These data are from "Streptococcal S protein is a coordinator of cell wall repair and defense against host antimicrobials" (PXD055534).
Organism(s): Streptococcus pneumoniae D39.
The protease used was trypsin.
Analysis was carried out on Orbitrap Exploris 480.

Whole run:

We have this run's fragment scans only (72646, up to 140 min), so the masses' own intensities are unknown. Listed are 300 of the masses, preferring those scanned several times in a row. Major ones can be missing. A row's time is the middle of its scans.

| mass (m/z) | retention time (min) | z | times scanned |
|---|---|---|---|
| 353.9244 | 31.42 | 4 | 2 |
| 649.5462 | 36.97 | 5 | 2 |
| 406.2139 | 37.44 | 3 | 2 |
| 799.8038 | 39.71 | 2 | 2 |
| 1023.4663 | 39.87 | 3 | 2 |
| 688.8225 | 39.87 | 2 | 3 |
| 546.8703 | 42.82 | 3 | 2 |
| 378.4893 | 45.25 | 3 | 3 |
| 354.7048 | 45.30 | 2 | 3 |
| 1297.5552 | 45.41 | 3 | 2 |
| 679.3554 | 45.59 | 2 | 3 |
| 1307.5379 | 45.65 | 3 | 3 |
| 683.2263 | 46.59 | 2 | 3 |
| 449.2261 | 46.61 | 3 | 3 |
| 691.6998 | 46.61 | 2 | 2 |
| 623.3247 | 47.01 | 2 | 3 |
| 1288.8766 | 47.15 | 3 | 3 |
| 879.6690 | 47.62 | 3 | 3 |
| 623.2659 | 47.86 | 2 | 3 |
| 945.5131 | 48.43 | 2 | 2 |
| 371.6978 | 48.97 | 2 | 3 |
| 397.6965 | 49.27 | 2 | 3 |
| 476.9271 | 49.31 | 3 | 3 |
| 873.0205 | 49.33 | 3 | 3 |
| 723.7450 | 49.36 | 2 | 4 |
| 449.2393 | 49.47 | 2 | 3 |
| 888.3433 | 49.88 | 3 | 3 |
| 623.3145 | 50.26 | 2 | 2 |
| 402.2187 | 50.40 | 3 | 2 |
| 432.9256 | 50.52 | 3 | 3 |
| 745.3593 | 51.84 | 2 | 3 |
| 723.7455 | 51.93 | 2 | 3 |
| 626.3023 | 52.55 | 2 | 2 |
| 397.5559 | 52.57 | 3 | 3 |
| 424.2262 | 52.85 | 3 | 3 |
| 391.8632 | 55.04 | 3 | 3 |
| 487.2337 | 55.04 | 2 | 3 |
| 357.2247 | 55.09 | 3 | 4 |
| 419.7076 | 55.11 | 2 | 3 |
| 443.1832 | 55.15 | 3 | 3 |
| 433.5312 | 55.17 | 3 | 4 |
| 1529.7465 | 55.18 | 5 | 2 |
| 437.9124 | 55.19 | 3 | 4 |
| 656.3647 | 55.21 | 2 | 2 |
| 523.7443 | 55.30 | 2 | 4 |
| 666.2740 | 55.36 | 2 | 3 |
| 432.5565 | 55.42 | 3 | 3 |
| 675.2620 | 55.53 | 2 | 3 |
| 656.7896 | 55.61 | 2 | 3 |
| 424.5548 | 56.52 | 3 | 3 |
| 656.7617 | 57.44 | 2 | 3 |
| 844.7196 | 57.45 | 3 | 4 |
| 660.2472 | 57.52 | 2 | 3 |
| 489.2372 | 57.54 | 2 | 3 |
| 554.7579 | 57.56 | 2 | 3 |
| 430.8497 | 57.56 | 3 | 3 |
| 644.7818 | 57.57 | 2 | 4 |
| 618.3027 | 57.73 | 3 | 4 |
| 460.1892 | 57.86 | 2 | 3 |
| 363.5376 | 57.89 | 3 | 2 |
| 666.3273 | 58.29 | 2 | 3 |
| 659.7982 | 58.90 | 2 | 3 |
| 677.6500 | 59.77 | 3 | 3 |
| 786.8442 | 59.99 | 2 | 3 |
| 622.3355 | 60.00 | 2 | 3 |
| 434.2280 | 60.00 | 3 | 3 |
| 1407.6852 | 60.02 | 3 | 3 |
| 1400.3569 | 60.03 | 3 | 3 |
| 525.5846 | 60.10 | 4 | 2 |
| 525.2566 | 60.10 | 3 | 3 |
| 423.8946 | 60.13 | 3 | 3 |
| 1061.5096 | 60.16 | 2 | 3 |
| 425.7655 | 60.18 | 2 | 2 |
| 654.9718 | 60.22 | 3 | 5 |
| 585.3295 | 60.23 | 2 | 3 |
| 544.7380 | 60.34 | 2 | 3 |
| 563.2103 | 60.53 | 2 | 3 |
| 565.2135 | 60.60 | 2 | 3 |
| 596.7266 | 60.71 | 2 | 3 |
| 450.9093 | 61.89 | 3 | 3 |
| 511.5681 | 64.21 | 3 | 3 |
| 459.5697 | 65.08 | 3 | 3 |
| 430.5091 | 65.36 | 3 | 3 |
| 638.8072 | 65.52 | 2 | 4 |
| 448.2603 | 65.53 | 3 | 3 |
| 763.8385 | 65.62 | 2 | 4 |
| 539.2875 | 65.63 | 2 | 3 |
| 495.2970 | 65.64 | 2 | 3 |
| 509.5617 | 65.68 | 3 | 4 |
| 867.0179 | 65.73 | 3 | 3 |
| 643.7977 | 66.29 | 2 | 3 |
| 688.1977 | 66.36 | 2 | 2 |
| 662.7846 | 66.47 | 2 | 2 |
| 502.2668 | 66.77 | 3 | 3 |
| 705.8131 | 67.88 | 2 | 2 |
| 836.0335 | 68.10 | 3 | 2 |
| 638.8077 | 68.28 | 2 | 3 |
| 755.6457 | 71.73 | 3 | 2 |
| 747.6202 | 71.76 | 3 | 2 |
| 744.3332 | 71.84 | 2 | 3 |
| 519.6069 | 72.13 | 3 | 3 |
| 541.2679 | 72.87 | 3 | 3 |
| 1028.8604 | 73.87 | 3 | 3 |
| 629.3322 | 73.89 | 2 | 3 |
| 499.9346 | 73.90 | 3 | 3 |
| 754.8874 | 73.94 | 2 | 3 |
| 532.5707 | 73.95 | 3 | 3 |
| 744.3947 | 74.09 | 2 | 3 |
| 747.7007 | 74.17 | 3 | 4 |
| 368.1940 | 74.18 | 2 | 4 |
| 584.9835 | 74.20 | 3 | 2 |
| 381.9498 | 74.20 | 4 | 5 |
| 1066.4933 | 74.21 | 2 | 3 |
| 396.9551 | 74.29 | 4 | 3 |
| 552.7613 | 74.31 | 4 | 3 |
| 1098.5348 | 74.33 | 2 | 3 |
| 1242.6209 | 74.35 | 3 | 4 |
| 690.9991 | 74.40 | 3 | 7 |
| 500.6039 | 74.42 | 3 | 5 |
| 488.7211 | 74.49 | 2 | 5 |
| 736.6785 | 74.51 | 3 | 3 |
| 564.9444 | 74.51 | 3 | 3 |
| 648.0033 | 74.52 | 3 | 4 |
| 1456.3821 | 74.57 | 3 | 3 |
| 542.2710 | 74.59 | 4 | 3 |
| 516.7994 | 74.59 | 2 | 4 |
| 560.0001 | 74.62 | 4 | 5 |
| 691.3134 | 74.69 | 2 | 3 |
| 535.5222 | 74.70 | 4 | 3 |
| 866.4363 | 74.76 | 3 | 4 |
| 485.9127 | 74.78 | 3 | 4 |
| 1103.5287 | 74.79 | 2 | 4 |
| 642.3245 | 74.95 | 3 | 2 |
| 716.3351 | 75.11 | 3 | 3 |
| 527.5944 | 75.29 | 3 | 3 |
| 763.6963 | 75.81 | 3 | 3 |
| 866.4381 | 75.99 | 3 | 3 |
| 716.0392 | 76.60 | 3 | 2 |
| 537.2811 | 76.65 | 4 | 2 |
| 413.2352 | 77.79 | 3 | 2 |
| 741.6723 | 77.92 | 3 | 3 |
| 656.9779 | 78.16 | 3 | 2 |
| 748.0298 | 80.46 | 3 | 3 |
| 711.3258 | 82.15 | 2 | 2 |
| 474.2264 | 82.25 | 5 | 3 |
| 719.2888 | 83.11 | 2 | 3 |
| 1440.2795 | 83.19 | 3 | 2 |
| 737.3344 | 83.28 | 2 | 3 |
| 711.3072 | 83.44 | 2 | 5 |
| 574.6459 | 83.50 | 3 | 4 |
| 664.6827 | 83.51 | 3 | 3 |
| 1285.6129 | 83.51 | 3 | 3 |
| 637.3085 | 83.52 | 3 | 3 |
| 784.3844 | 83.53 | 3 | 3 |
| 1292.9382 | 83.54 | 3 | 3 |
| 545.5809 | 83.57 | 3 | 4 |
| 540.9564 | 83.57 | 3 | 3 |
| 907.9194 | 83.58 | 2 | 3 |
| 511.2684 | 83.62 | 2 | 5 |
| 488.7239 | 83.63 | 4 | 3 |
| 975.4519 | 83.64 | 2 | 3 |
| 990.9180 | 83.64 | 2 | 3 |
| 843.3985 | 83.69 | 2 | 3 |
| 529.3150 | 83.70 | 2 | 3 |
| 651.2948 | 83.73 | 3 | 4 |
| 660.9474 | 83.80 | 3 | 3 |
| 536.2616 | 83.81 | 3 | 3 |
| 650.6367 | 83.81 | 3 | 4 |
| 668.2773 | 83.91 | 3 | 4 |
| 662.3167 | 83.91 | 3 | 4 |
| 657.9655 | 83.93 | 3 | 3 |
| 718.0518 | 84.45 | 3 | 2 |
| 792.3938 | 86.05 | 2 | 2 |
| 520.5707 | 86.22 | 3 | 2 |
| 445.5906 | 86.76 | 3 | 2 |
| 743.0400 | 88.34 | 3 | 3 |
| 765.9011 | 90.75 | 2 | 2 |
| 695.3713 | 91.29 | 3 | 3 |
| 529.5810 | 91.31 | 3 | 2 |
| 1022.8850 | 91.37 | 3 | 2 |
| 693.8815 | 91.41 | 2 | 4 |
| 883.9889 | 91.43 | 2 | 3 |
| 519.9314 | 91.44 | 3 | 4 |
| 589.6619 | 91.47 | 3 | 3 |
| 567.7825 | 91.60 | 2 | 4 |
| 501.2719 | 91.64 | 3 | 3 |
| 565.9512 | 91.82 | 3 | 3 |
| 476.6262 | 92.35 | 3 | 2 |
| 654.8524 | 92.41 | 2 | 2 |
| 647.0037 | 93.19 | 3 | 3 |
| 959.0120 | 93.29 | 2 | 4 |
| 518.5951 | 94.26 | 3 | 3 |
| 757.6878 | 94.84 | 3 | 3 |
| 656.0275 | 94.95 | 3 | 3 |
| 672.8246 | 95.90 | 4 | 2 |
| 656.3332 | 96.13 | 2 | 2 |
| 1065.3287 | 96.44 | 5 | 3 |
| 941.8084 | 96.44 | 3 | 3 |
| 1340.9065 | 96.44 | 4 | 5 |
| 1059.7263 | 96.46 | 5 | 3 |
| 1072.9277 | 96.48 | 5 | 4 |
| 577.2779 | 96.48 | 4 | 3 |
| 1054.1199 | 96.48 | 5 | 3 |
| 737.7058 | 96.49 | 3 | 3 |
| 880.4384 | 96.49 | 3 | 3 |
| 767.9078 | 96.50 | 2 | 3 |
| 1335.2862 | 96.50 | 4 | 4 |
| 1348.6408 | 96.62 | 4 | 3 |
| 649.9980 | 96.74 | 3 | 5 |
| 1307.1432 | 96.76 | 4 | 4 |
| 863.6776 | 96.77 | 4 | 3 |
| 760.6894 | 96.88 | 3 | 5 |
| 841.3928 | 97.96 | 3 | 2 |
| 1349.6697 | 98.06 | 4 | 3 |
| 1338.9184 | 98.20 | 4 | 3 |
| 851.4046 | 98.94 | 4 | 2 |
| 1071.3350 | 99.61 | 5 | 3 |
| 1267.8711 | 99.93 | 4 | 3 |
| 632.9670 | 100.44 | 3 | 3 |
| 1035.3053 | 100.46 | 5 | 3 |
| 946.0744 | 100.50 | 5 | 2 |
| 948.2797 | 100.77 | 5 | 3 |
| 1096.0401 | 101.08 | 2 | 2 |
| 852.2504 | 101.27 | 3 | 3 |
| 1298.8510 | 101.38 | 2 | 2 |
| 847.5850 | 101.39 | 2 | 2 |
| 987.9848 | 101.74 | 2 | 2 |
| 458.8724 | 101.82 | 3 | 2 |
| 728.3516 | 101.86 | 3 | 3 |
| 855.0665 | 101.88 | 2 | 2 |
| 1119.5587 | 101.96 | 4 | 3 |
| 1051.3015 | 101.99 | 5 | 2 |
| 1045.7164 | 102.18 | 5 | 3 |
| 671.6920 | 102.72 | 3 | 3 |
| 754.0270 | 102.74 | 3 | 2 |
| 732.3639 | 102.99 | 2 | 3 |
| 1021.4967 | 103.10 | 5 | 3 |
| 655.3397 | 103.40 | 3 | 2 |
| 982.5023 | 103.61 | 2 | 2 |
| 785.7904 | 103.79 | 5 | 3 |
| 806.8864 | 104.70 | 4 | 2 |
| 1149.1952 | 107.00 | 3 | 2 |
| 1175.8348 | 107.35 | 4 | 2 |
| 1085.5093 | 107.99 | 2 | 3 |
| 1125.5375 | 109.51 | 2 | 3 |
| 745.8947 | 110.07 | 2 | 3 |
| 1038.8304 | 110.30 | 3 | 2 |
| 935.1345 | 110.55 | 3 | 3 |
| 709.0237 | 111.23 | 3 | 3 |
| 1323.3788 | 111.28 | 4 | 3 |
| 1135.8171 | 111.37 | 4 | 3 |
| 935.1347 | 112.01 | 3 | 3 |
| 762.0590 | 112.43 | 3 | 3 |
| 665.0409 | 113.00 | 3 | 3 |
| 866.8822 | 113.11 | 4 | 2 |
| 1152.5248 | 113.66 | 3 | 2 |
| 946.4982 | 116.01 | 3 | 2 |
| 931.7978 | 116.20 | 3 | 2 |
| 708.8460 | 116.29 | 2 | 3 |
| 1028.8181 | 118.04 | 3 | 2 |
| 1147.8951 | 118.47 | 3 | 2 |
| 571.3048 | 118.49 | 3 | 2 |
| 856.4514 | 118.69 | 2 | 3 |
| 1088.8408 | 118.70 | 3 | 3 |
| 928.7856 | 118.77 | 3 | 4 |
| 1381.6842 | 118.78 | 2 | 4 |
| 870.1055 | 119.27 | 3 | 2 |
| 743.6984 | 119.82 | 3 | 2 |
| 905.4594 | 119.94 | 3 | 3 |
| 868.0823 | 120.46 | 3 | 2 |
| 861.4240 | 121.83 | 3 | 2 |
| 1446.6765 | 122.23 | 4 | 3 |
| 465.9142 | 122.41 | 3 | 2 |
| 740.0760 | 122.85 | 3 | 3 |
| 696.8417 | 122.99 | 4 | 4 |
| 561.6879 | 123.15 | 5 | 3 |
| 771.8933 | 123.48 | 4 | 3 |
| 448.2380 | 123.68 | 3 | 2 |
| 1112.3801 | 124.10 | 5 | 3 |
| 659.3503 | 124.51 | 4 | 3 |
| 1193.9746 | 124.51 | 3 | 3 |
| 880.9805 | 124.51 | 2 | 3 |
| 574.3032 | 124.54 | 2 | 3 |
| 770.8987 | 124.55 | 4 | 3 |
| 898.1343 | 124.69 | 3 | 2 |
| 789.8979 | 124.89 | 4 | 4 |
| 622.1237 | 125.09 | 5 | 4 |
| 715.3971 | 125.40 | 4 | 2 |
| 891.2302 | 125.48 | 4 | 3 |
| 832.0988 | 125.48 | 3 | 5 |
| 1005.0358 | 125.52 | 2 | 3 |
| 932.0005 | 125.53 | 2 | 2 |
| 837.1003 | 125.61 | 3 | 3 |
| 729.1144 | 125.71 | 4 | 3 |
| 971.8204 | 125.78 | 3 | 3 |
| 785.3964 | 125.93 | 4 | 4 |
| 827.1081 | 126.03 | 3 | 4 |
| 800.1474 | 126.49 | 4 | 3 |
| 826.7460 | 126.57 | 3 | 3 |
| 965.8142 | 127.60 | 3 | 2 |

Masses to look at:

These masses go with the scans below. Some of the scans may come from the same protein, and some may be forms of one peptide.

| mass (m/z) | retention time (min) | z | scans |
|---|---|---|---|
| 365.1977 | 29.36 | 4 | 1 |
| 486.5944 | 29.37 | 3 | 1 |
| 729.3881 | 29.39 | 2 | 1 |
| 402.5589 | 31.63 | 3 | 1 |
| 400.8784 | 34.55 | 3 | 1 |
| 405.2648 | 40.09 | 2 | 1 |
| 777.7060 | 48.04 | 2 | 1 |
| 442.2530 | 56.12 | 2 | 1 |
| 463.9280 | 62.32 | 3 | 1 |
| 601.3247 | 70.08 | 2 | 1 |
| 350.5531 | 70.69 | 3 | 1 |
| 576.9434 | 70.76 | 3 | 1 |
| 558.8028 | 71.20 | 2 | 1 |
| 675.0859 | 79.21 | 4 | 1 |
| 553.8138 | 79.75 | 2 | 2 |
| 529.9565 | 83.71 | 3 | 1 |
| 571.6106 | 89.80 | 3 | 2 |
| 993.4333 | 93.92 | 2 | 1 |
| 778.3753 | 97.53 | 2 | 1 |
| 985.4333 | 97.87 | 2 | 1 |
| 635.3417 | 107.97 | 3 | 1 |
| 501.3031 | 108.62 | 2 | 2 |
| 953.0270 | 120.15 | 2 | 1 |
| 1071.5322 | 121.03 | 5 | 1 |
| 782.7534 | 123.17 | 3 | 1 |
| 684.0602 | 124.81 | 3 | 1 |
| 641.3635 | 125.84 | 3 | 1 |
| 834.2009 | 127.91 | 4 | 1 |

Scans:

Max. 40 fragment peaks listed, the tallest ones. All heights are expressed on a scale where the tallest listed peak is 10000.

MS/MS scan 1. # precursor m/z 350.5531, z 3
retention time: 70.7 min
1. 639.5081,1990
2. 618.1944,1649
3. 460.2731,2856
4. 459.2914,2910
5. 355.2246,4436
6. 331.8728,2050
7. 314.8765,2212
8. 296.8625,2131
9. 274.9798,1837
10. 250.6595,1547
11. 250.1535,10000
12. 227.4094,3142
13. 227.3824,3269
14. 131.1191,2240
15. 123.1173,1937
Assignments:
459.2914: y4
355.2246: y6(2+)
460.2731: b4-18
Ranking:
#1 LQVHLAQLK [likely]
Protein: GTPase HflX (hflX, A0A0H2ZQ13), if the peptide is right

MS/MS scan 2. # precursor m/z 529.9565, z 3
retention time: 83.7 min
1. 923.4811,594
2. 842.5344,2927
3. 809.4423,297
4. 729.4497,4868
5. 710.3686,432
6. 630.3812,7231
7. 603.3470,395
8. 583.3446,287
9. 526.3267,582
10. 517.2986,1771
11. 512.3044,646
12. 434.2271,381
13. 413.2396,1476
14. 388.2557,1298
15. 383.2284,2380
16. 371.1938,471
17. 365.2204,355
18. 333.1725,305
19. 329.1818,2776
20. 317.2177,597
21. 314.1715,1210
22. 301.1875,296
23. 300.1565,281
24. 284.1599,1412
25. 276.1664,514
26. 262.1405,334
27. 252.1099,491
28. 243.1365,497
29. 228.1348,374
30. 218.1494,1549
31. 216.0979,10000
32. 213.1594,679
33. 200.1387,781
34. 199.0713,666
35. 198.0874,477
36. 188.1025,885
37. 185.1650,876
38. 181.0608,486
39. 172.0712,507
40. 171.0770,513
Assignments: no ion series assigned
Ranking: no confident match
Part of the spectrum fits: TNLVIEAVAK/2 at m/z 529.31, with b2 216.0979, y2 218.1494, y3 317.2177, b3 329.1818, y4 388.2557, y5 517.2986, y6 630.3812, y7 729.4497, y8 842.5344

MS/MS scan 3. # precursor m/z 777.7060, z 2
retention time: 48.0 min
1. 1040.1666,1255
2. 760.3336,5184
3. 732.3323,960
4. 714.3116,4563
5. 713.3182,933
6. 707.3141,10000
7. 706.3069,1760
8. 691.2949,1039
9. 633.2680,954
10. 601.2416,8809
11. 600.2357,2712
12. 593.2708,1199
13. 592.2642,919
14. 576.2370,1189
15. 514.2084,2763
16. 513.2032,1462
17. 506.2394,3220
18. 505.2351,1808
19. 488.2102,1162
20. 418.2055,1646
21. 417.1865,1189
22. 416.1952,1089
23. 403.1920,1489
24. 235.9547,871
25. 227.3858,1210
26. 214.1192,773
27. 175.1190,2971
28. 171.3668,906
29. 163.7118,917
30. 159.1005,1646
Assignments: no ion series assigned
Ranking: not identified

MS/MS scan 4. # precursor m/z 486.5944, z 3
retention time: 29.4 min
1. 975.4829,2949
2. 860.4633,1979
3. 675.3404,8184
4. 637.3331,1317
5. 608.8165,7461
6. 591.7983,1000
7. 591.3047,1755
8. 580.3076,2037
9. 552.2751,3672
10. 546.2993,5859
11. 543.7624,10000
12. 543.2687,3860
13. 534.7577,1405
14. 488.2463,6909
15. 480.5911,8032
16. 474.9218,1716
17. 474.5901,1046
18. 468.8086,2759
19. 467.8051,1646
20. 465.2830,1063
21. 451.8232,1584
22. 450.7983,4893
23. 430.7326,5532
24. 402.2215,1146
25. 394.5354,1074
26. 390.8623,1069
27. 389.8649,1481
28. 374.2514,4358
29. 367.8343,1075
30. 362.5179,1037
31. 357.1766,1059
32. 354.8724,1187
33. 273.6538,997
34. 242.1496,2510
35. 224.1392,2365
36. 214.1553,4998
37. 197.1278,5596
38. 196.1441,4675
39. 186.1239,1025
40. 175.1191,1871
Assignments:
175.1191: y1
374.2514: y3
546.2993: y5
273.6538: y5(2+)
675.3404: y6
402.2215: y7(2+)
860.4633: y8
430.7326: y8(2+)
975.4829: y9
488.2463: y9(2+)
552.2751: y10(2+)
608.8165: y11(2+)
242.1496: b2
543.2687: y10-18(2+)
543.7624: y10-17(2+)
224.1392: b2-18
465.2830: b4-18
580.3076: b5-18
637.3331: b6-18
214.1553: a2
480.5911: p-18(3+)
186.1239: internal GK
357.1766: internal LQD
Ranking:
#1 QILQDGKEGDKAR [near certain]
Protein: Homoserine dehydrogenase (hom, A0A0H2ZNU7)

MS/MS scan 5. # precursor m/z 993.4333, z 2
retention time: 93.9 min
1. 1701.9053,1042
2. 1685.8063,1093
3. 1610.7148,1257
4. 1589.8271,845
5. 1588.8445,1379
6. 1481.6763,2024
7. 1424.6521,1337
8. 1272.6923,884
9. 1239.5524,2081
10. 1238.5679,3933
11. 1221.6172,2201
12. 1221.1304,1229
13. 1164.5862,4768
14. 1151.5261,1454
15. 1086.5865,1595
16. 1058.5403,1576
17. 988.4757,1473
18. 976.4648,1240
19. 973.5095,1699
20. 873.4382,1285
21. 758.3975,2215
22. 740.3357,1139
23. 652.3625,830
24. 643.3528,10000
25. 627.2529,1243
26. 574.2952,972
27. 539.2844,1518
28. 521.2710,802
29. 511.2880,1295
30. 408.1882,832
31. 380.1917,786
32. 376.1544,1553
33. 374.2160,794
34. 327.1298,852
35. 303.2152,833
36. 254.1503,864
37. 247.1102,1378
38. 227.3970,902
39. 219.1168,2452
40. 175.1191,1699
Assignments:
175.1191: y1
374.2160: y3
574.2952: y5
873.4382: y8
988.4757: y9
1151.5261: y10
1238.5679: y11
1424.6521: y12
1481.6763: y13
1610.7148: y14
247.1102: b2
376.1544: b3
219.1168: a2
Ranking:
#1 M[Oxidation]VEEGWSYDDALAEAQR [near certain]
Protein: Homoserine dehydrogenase (hom, A0A0H2ZNU7)

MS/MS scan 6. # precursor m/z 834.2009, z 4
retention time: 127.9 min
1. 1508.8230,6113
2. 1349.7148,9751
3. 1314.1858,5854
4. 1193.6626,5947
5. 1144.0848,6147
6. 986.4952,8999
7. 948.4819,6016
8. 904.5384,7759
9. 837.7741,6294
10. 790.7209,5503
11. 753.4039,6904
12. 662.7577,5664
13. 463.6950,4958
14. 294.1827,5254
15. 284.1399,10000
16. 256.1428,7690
Assignments: no ion series assigned
Ranking: none found

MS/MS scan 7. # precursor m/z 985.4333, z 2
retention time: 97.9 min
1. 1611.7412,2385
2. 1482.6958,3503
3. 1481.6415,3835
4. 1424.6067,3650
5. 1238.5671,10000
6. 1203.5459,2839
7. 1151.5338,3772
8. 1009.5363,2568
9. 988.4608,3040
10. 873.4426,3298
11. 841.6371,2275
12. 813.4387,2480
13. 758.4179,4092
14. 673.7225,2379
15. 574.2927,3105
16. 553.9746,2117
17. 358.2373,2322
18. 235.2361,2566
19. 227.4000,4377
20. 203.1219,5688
Compared with scan 5, the neutral mass is about 16.00 Da lighter. Recurring here: scan 5's y5, y8, y9, y10 and y11.
Assignments:
574.2927: y5
758.4179: y7
873.4426: y8
988.4608: y9
1151.5338: y10
1238.5671: y11
1481.6415: y13
203.1219: a2
Ranking:
#1 MVEEGWSYDDALAEAQR [very likely]
Protein: Homoserine dehydrogenase (hom, A0A0H2ZNU7)

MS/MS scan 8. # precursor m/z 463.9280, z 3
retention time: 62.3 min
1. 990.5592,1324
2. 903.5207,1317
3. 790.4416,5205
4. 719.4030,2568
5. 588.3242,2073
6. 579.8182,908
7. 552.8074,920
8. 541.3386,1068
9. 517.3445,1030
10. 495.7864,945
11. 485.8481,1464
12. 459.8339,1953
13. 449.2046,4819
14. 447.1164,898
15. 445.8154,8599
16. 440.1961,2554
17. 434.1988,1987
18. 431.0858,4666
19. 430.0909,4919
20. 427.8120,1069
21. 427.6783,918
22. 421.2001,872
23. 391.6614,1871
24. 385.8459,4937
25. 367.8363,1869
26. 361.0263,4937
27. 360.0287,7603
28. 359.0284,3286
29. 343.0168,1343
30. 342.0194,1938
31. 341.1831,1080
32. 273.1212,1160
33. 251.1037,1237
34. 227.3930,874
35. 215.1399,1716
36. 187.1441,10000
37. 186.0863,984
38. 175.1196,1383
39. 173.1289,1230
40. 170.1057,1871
Assignments:
175.1196: y1
517.3445: y4
719.4030: y6
790.4416: y7
903.5207: y8
990.5592: y9
495.7864: y9(2+)
552.8074: y10(2+)
588.3242: y11(2+)
215.1399: b2
579.8182: y11-17(2+)
187.1441: a2
273.1212: internal ANS
Ranking:
#1 TLANSLASDKITR [near certain]
Protein: Homoserine dehydrogenase (hom, A0A0H2ZNU7)

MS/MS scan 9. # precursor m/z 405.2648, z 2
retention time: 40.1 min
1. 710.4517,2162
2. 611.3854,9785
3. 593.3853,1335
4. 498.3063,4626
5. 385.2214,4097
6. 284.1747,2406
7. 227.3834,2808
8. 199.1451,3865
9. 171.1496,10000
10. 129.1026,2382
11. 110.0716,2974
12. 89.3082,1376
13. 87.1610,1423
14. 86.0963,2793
Assignments:
284.1747: y2
385.2214: y3
498.3063: y4
611.3854: y5
710.4517: y6
199.1451: b2
129.1026: y1-18
593.3853: y5-18
171.1496: a2
86.0963: L/I immonium
110.0716: H immonium
Ranking:
#1 VVIITHK [near certain]
Protein: Homoserine dehydrogenase (hom, A0A0H2ZNU7)

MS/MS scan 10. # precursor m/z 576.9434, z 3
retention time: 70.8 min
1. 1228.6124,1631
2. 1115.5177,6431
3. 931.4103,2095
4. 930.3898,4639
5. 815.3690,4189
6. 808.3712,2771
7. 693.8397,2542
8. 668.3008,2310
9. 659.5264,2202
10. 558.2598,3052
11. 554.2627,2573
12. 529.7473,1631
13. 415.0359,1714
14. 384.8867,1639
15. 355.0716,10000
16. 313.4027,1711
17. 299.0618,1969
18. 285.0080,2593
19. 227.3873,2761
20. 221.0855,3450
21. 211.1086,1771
Assignments:
554.2627: y4
668.3008: y5
815.3690: y6
930.3898: y7
529.7473: y8(2+)
1115.5177: y9
558.2598: y9(2+)
1228.6124: y10
693.8397: y12(2+)
808.3712: y14(2+)
211.1086: b2-17
Ranking:
#1 LNDGTIGKDFNEYSR [near certain]
Protein: Homoserine dehydrogenase (hom, A0A0H2ZNU7)

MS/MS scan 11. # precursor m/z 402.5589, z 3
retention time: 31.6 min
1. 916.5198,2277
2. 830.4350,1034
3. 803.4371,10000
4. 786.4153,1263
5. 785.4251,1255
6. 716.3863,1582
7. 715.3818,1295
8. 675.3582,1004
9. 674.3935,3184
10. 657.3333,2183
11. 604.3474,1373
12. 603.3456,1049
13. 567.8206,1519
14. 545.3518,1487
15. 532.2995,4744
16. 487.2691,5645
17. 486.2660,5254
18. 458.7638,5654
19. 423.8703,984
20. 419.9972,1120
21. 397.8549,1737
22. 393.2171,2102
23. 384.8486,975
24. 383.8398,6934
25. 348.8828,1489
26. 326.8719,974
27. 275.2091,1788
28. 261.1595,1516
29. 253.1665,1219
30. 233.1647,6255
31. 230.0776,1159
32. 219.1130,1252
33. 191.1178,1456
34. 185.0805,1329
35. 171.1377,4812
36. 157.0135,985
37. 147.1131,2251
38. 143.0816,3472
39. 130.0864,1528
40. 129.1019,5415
Assignments:
147.1131: y1
275.2091: y2
545.3518: y4
674.3935: y5
803.4371: y6
916.5198: y7
458.7638: y7(2+)
532.2995: y8(2+)
567.8206: y9(2+)
143.0816: b2
129.1019: y1-18
130.0864: y1-17
785.4251: y6-18
786.4153: y6-17
393.2171: y6-18(2+)
191.1178: internal AF-28
219.1130: internal AF
233.1647: internal FI-28
261.1595: internal FI
Ranking:
#1 AAFIEENRKK [near certain]
Protein: DUF3042 domain-containing protein (SPD_0582, A0A0H2ZMX2)

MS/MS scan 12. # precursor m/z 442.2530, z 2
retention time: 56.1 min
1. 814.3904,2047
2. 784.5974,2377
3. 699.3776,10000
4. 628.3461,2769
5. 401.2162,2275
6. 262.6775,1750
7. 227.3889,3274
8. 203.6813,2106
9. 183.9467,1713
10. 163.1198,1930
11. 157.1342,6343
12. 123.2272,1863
Assignments:
401.2162: y3
628.3461: y5
699.3776: y6
157.1342: a2
Ranking:
#1 AIANLPER [very likely]
Protein: Cps2I (cps2I, Q9ZII0)

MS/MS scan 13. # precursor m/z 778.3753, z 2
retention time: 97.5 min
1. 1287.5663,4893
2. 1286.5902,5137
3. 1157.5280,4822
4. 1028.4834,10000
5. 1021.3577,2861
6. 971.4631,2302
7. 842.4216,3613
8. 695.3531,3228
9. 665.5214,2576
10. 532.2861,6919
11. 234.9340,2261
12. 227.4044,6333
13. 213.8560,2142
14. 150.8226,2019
Assignments:
532.2861: y4
695.3531: y5
842.4216: y6
971.4631: y7
1028.4834: y8
1157.5280: y9
Ranking:
#1 VGLEEGEFYPYPR [near certain]
Protein: DUF3013 domain-containing protein (SPD_1576, A0A0H2ZMD0)

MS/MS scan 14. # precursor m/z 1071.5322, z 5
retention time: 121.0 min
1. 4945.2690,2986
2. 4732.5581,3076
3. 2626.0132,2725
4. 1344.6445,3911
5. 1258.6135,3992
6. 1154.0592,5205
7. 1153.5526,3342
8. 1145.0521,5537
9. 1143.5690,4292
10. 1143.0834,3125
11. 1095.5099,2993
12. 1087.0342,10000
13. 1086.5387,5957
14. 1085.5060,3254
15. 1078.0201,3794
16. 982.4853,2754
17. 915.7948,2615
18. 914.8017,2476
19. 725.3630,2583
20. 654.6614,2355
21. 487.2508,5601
Assignments: no ion series assigned
Ranking: no confident match

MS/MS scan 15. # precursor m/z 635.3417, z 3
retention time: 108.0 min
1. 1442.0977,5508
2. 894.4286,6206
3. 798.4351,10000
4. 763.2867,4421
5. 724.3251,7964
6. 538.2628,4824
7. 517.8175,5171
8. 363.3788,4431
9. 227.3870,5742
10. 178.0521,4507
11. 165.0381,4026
Assignments:
538.2628: y4
724.3251: y6
894.4286: y8
798.4351: b7
Ranking:
#1 KVQEALEIVGLADYAER [very likely]
Protein: Manganese ABC transporter, ATP-binding protein (psaB, A0A0H2ZNF3)

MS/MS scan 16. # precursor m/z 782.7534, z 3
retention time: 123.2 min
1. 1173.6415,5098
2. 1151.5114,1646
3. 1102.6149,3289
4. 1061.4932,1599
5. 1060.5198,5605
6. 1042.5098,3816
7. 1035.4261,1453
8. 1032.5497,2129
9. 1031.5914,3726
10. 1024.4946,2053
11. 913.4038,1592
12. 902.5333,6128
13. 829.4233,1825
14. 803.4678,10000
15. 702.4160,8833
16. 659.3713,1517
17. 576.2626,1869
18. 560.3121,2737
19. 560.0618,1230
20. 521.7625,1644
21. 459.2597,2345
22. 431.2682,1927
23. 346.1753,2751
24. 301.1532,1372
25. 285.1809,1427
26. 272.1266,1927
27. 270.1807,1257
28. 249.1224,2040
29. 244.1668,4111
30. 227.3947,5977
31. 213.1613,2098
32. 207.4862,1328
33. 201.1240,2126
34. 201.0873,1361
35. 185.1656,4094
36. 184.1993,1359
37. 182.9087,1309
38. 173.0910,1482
Assignments:
244.1668: y2
702.4160: y6
803.4678: y7
902.5333: y8
1031.5914: y9
1102.6149: y10
1173.6415: y11
213.1613: b2
270.1807: b3
829.4233: b8
1060.5198: b11
1042.5098: b11-18
185.1656: a2
173.0910: internal AE-28
201.0873: internal AE
201.1240: internal SI
249.1224: internal TF
272.1266: internal AAE
346.1753: internal PTF
459.2597: internal PTFL
Ranking:
#1 LVGSIEETSSGIAAEVTPTFLPK [near certain]
Protein: Homoserine dehydrogenase (hom, A0A0H2ZNU7)

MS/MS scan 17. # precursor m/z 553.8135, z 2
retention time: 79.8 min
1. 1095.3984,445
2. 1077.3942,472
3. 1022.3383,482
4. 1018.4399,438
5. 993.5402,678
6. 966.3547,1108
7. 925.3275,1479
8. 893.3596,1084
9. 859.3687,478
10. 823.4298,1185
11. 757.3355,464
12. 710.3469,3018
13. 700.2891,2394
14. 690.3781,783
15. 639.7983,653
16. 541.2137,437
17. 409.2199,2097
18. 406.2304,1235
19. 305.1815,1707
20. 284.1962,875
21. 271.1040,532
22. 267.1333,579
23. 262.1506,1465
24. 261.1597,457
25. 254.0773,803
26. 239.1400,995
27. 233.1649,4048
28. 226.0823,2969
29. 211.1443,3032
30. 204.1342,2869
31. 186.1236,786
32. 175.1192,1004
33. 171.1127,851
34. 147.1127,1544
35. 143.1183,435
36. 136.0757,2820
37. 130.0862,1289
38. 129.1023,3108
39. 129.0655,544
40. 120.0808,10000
Assignments:
147.1127: y1
204.1342: y2
710.3469: y7
823.4298: y8
993.5402: y10
171.1127: b2
284.1962: b3
129.1023: y1-18
130.0862: y1-17
186.1236: y2-18
143.1183: a2
136.0757: Y immonium
Ranking:
#1 IGLIGYTNAGK [near certain]
Protein: GTPase HflX (hflX, A0A0H2ZQ13)

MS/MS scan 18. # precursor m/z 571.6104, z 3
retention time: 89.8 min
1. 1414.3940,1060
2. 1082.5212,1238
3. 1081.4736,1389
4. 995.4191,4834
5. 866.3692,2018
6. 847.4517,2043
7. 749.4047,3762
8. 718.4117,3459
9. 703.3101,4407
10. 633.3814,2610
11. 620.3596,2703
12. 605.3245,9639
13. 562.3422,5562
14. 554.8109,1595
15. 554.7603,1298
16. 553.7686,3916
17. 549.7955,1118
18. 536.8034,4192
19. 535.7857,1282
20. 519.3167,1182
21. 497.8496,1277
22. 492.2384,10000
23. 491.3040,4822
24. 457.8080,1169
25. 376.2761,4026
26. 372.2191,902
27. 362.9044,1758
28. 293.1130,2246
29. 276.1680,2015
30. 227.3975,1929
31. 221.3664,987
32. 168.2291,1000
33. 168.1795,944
Assignments:
276.1680: y2
492.2384: y4
605.3245: y5
718.4117: y6
847.4517: y7
703.3101: b7
866.3692: b8
995.4191: b9
554.7603: b10(2+)
293.1130: internal YE
Ranking:
#1 KEDAAGMYEIISETR [very likely]
Protein: RQC P-site tRNA stabilizing factor (rqcP, P64405)

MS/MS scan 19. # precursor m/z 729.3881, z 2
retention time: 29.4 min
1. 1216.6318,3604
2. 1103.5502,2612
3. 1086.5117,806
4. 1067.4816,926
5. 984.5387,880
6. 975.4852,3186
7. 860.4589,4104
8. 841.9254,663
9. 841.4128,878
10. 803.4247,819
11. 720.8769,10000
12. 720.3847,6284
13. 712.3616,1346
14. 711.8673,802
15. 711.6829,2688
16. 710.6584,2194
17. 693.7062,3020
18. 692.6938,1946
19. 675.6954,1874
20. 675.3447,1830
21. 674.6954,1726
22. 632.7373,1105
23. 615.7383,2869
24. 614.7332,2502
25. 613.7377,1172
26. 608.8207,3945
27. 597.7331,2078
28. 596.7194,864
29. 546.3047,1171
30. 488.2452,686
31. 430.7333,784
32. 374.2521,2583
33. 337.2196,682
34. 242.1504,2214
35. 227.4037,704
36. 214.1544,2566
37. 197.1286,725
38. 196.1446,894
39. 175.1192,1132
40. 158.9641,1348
The same neutral mass as scan 4, at another charge and at about the same time. Shared peaks include scan 4's y3, y5, y6, y8, y8(2+), y9, y9(2+) and y11(2+).
Assignments:
175.1192: y1
374.2521: y3
546.3047: y5
675.3447: y6
860.4589: y8
430.7333: y8(2+)
975.4852: y9
488.2452: y9(2+)
1103.5502: y10
1216.6318: y11
608.8207: y11(2+)
242.1504: b2
1086.5117: y10-17
337.2196: b3-18
214.1544: a2
720.3847: p-18(2+)
720.8769: p-17(2+)
Ranking:
#1 QILQDGKEGDKAR [near certain]
Protein: Homoserine dehydrogenase (hom, A0A0H2ZNU7)

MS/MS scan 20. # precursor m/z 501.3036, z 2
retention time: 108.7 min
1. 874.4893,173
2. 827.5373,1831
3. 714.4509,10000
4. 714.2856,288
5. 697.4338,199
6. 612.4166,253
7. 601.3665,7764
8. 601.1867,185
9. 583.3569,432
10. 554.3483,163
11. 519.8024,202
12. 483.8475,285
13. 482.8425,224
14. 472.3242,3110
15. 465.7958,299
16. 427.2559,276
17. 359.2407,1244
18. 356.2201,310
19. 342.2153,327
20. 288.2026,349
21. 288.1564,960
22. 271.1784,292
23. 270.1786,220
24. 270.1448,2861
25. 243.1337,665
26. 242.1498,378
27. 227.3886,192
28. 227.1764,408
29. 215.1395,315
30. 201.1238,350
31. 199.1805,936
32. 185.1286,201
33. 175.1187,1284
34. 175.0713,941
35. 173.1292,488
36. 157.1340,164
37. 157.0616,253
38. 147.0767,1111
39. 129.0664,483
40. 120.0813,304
Assignments:
175.1187: y1
288.2026: y2
359.2407: y3
472.3242: y4
601.3665: y5
714.4509: y6
827.5373: y7
175.0713: b2
288.1564: b3
271.1784: y2-17
342.2153: y3-17
583.3569: y5-18
157.0616: b2-18
270.1448: b3-18
147.0767: a2
157.1340: internal IA-28
173.1292: internal SI-28
185.1286: internal IA
199.1805: internal IL-28
201.1238: internal SI
215.1395: internal LE-28
227.1764: internal IL
243.1337: internal LE
356.2201: internal ILE
427.2559: internal LEIA
Ranking:
#1 SSILEIALR [near certain]
Protein: Cps2I (cps2I, Q9ZII0)

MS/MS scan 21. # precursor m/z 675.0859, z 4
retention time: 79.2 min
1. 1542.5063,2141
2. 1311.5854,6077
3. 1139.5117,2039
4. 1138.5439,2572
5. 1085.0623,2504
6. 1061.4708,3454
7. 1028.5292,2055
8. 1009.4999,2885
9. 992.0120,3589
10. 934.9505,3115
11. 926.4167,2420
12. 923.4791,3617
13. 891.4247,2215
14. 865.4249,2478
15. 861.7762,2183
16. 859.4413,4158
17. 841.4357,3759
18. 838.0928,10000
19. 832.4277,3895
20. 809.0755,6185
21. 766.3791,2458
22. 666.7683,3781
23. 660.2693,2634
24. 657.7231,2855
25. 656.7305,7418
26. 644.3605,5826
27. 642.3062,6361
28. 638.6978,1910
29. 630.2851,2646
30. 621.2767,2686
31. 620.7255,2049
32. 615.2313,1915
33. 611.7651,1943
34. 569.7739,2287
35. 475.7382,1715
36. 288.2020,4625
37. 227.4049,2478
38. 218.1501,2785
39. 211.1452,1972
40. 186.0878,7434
Assignments:
218.1501: y2
644.3605: y6
859.4413: y8
923.4791: y17(2+)
992.0120: y18(2+)
1085.0623: y20(2+)
766.3791: y21(3+)
809.0755: y23(3+)
838.0928: y24(3+)
861.7762: y25(3+)
186.0878: b2
841.4357: y8-18
Ranking:
#1 NASGAQDAHEAIRPSSVFNTPESIAK [very likely]
Protein: DNA topoisomerase 1 (topA, A0A0H2ZPV8)

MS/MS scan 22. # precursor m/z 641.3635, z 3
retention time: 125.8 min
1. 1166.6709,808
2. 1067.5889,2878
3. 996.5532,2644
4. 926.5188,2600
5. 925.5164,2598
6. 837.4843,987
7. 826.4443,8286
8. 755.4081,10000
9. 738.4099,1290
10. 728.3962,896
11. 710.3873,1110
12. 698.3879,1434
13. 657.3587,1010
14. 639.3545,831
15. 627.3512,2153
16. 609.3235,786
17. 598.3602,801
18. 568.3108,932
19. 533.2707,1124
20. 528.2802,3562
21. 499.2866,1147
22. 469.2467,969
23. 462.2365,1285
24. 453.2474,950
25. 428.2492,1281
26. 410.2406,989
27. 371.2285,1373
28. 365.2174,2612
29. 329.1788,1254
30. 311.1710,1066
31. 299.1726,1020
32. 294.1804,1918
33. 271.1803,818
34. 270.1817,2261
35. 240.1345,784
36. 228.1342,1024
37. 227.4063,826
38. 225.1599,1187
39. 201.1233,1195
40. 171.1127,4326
Assignments:
294.1804: y2
365.2174: y3
528.2802: y4
627.3512: y5
698.3879: y6
755.4081: y7
826.4443: y8
925.5164: y9
996.5532: y10
1067.5889: y11
1166.6709: y12
171.1127: b2
270.1817: b3
371.2285: b4
428.2492: b5
598.3602: b7
926.5188: b11
410.2406: b5-18
738.4099: b9-18
837.4843: b10-18
201.1233: internal VT
228.1342: internal GVA
299.1726: internal AVAG
Ranking:
#1 GLVTGVAGTVAAVAGAVYAFK [near certain]
Protein: DUF3042 domain-containing protein (SPD_0582, A0A0H2ZMX2)

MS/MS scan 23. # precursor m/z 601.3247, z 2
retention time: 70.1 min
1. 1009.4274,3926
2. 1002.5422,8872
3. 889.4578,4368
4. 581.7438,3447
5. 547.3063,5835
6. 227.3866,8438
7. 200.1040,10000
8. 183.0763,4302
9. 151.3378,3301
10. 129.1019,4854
Assignments:
547.3063: y5
889.4578: y8
1002.5422: y9
200.1040: b2
129.1019: y1-18
183.0763: b2-17
Ranking:
#1 AQLENVSAELK [very likely]
Protein: Homoserine dehydrogenase (hom, A0A0H2ZNU7)

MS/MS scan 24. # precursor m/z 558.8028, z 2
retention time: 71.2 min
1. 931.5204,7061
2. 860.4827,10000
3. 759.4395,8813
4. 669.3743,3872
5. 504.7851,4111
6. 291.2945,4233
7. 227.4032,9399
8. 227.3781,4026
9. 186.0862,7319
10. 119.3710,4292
Assignments:
759.4395: y7
860.4827: y8
931.5204: y9
186.0862: b2
Ranking:
#1 ANATETLAGLR [very likely]
Protein: Pneumococcal histidine triad protein A (phpA, A0A0H2ZRF0)

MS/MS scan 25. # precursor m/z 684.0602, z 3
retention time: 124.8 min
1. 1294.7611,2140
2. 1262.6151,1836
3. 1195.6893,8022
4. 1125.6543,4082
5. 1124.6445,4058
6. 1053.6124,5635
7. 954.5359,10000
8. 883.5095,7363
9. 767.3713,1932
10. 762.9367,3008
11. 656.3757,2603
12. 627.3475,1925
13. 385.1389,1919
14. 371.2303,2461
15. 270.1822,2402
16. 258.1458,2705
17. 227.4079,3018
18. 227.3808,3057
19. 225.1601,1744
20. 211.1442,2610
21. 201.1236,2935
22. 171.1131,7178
Compared with scan 22, the neutral mass is about 128.09 Da heavier. The peaks in common include scan 22's b2, b3 and b4. Shifted by that mass: that scan's y4 to 656.3757 (y5 here), y7 to 883.5095 (y8 here), y8 to 954.5359 (y9 here), y9 to 1053.6124 (y10 here), y10 to 1124.6445 (y11 here).
Assignments:
656.3757: y5
883.5095: y8
954.5359: y9
1053.6124: y10
1124.6445: y11
1195.6893: y12
1294.7611: y13
171.1131: b2
270.1822: b3
371.2303: b4
201.1236: internal VT
258.1458: internal VTG
1125.6543: y11 M+1
Ranking:
#1 GLVTGVAGTVAAVAGAVYAFKK [very likely]
Protein: DUF3042 domain-containing protein (SPD_0582, A0A0H2ZMX2)

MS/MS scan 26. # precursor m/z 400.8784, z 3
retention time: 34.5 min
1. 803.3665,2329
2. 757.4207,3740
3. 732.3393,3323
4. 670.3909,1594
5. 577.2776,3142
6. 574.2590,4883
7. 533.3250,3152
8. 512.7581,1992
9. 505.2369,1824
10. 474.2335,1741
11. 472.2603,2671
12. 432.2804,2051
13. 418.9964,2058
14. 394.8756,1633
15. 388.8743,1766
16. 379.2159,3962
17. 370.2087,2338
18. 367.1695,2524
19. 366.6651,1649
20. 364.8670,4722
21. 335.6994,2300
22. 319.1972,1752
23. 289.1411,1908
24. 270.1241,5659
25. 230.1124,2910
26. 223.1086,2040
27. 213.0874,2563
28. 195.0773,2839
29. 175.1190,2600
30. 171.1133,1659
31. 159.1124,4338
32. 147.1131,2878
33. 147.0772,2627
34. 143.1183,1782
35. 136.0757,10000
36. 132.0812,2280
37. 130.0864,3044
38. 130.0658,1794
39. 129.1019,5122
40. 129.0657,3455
Assignments:
147.1131: y1
319.1972: y3
432.2804: y4
533.3250: y5
670.3909: y6
335.6994: y6(2+)
757.4207: y7
379.2159: y7(2+)
472.2603: y9(2+)
129.1019: y1-18
130.0864: y1-17
370.2087: y7-18(2+)
230.1124: a2
394.8756: p-18(3+)
Ranking:
#1 QESVSHTLTAK [near certain]
Protein: Pneumococcal histidine triad protein A (phpA, A0A0H2ZRF0)

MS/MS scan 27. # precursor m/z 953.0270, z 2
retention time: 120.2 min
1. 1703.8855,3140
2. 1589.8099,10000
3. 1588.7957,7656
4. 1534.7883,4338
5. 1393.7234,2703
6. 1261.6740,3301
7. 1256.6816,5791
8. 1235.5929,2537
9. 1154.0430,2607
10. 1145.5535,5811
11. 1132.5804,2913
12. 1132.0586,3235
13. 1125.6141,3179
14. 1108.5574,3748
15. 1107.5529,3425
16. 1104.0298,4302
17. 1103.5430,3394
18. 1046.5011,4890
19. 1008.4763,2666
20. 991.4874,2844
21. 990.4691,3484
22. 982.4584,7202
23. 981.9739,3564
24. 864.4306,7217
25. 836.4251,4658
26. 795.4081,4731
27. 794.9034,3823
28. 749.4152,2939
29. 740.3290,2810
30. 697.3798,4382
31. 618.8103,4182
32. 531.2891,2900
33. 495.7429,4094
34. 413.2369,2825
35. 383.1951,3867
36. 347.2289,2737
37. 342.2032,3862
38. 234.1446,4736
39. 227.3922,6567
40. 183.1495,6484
Assignments:
531.2891: y5
1256.6816: y12
1393.7234: y13
697.3798: y13(2+)
342.2032: b3
413.2369: b4
1261.6740: b12
Ranking:
#1 DLLAVHGAELLEIAQANK [very likely]
Protein: Homoserine dehydrogenase (hom, A0A0H2ZNU7)

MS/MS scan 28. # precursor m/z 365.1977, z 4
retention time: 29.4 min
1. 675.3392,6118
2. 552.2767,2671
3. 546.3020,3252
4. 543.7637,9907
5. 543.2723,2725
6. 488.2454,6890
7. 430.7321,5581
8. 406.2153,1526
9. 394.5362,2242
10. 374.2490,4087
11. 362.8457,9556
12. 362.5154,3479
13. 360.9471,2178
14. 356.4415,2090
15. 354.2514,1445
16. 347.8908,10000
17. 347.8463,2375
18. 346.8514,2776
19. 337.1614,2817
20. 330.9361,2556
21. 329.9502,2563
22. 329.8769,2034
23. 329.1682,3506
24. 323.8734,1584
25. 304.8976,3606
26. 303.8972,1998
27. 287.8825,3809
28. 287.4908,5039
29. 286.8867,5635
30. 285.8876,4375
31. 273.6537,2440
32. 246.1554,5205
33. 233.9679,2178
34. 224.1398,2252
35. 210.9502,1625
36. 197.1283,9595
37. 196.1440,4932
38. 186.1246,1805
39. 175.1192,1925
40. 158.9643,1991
Same neutral mass as scan 19, at another charge and at about the same time. Shared peaks include scan 19's y1, y3, y5, y6, y8(2+) and y9(2+).
Assignments:
175.1192: y1
246.1554: y2
374.2490: y3
546.3020: y5
273.6537: y5(2+)
675.3392: y6
430.7321: y8(2+)
287.4908: y8(3+)
488.2454: y9(2+)
552.2767: y10(2+)
406.2153: y11(3+)
329.1682: y6-18(2+)
543.2723: y10-18(2+)
543.7637: y10-17(2+)
224.1398: b2-18
360.9471: p-17(4+)
186.1246: internal GK
Ranking:
#1 QILQDGKEGDKAR [near certain]
Protein: Homoserine dehydrogenase (hom, A0A0H2ZNU7)

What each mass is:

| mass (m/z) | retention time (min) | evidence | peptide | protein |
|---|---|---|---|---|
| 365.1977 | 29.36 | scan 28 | QILQDGKEGDKAR | hom |
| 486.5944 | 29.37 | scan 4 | QILQDGKEGDKAR | hom |
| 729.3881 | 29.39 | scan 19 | QILQDGKEGDKAR | hom |
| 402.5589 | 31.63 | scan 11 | AAFIEENRKK | DUF3042 domain-containing protein (A0A0H2ZMX2) |
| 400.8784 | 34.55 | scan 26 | QESVSHTLTAK | phpA |
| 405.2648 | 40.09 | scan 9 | VVIITHK | hom |
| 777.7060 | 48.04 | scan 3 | unknown | - |
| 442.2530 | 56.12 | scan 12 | AIANLPER | cps2I |
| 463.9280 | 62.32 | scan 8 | TLANSLASDKITR | hom |
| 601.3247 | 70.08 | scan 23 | AQLENVSAELK | hom |
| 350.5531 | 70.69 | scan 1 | LQVHLAQLK (uncertain) | hflX, if the peptide is right |
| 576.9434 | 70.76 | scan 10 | LNDGTIGKDFNEYSR | hom |
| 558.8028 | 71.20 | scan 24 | ANATETLAGLR | phpA |
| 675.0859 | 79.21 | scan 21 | NASGAQDAHEAIRPSSVFNTPESIAK | topA |
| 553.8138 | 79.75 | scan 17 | IGLIGYTNAGK | hflX |
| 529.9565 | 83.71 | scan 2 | unknown | - |
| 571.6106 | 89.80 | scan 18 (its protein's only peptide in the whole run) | KEDAAGMYEIISETR | rqcP (rests on one peptide) |
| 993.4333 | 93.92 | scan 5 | M[Oxidation]VEEGWSYDDALAEAQR | hom |
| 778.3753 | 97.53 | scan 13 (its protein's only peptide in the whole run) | VGLEEGEFYPYPR | DUF3013 domain-containing protein (A0A0H2ZMD0) (rests on one peptide) |
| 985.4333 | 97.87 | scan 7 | MVEEGWSYDDALAEAQR | hom |
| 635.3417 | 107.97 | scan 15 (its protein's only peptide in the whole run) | KVQEALEIVGLADYAER | psaB (rests on one peptide) |
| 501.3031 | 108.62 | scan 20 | SSILEIALR | cps2I |
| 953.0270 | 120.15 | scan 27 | DLLAVHGAELLEIAQANK | hom |
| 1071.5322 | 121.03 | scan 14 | unknown | - |
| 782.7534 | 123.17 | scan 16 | LVGSIEETSSGIAAEVTPTFLPK | hom |
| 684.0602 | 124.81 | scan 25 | GLVTGVAGTVAAVAGAVYAFKK | DUF3042 domain-containing protein (A0A0H2ZMX2) |
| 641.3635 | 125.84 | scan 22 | GLVTGVAGTVAAVAGAVYAFK | DUF3042 domain-containing protein (A0A0H2ZMX2) |
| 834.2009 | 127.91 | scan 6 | unknown | - |

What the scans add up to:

- Scans 4, 5, 7, 8, 9, 10, 16, 19, 23, 27 and 28: 8 peptides of Homoserine dehydrogenase (hom, A0A0H2ZNU7). These scans cover residues 107-124, 142-154, 170-186, 249-271, 322-336, 379-398 and 402-412 of its 428 residues.
- Scans 11, 22 and 25: 3 peptides of DUF3042 domain-containing protein (SPD_0582, A0A0H2ZMX2). These scans cover residues 8-29 and 39-48 of its 56 residues.
- Scans 12 and 20: 2 peptides of Cps2I (cps2I, Q9ZII0). These scans cover residues 226-233 and 350-358 of its 385 residues.
- Scans 24 and 26: 2 peptides of Pneumococcal histidine triad protein A (phpA, A0A0H2ZRF0). These scans cover residues 438-448 and 768-778 of its 816 residues.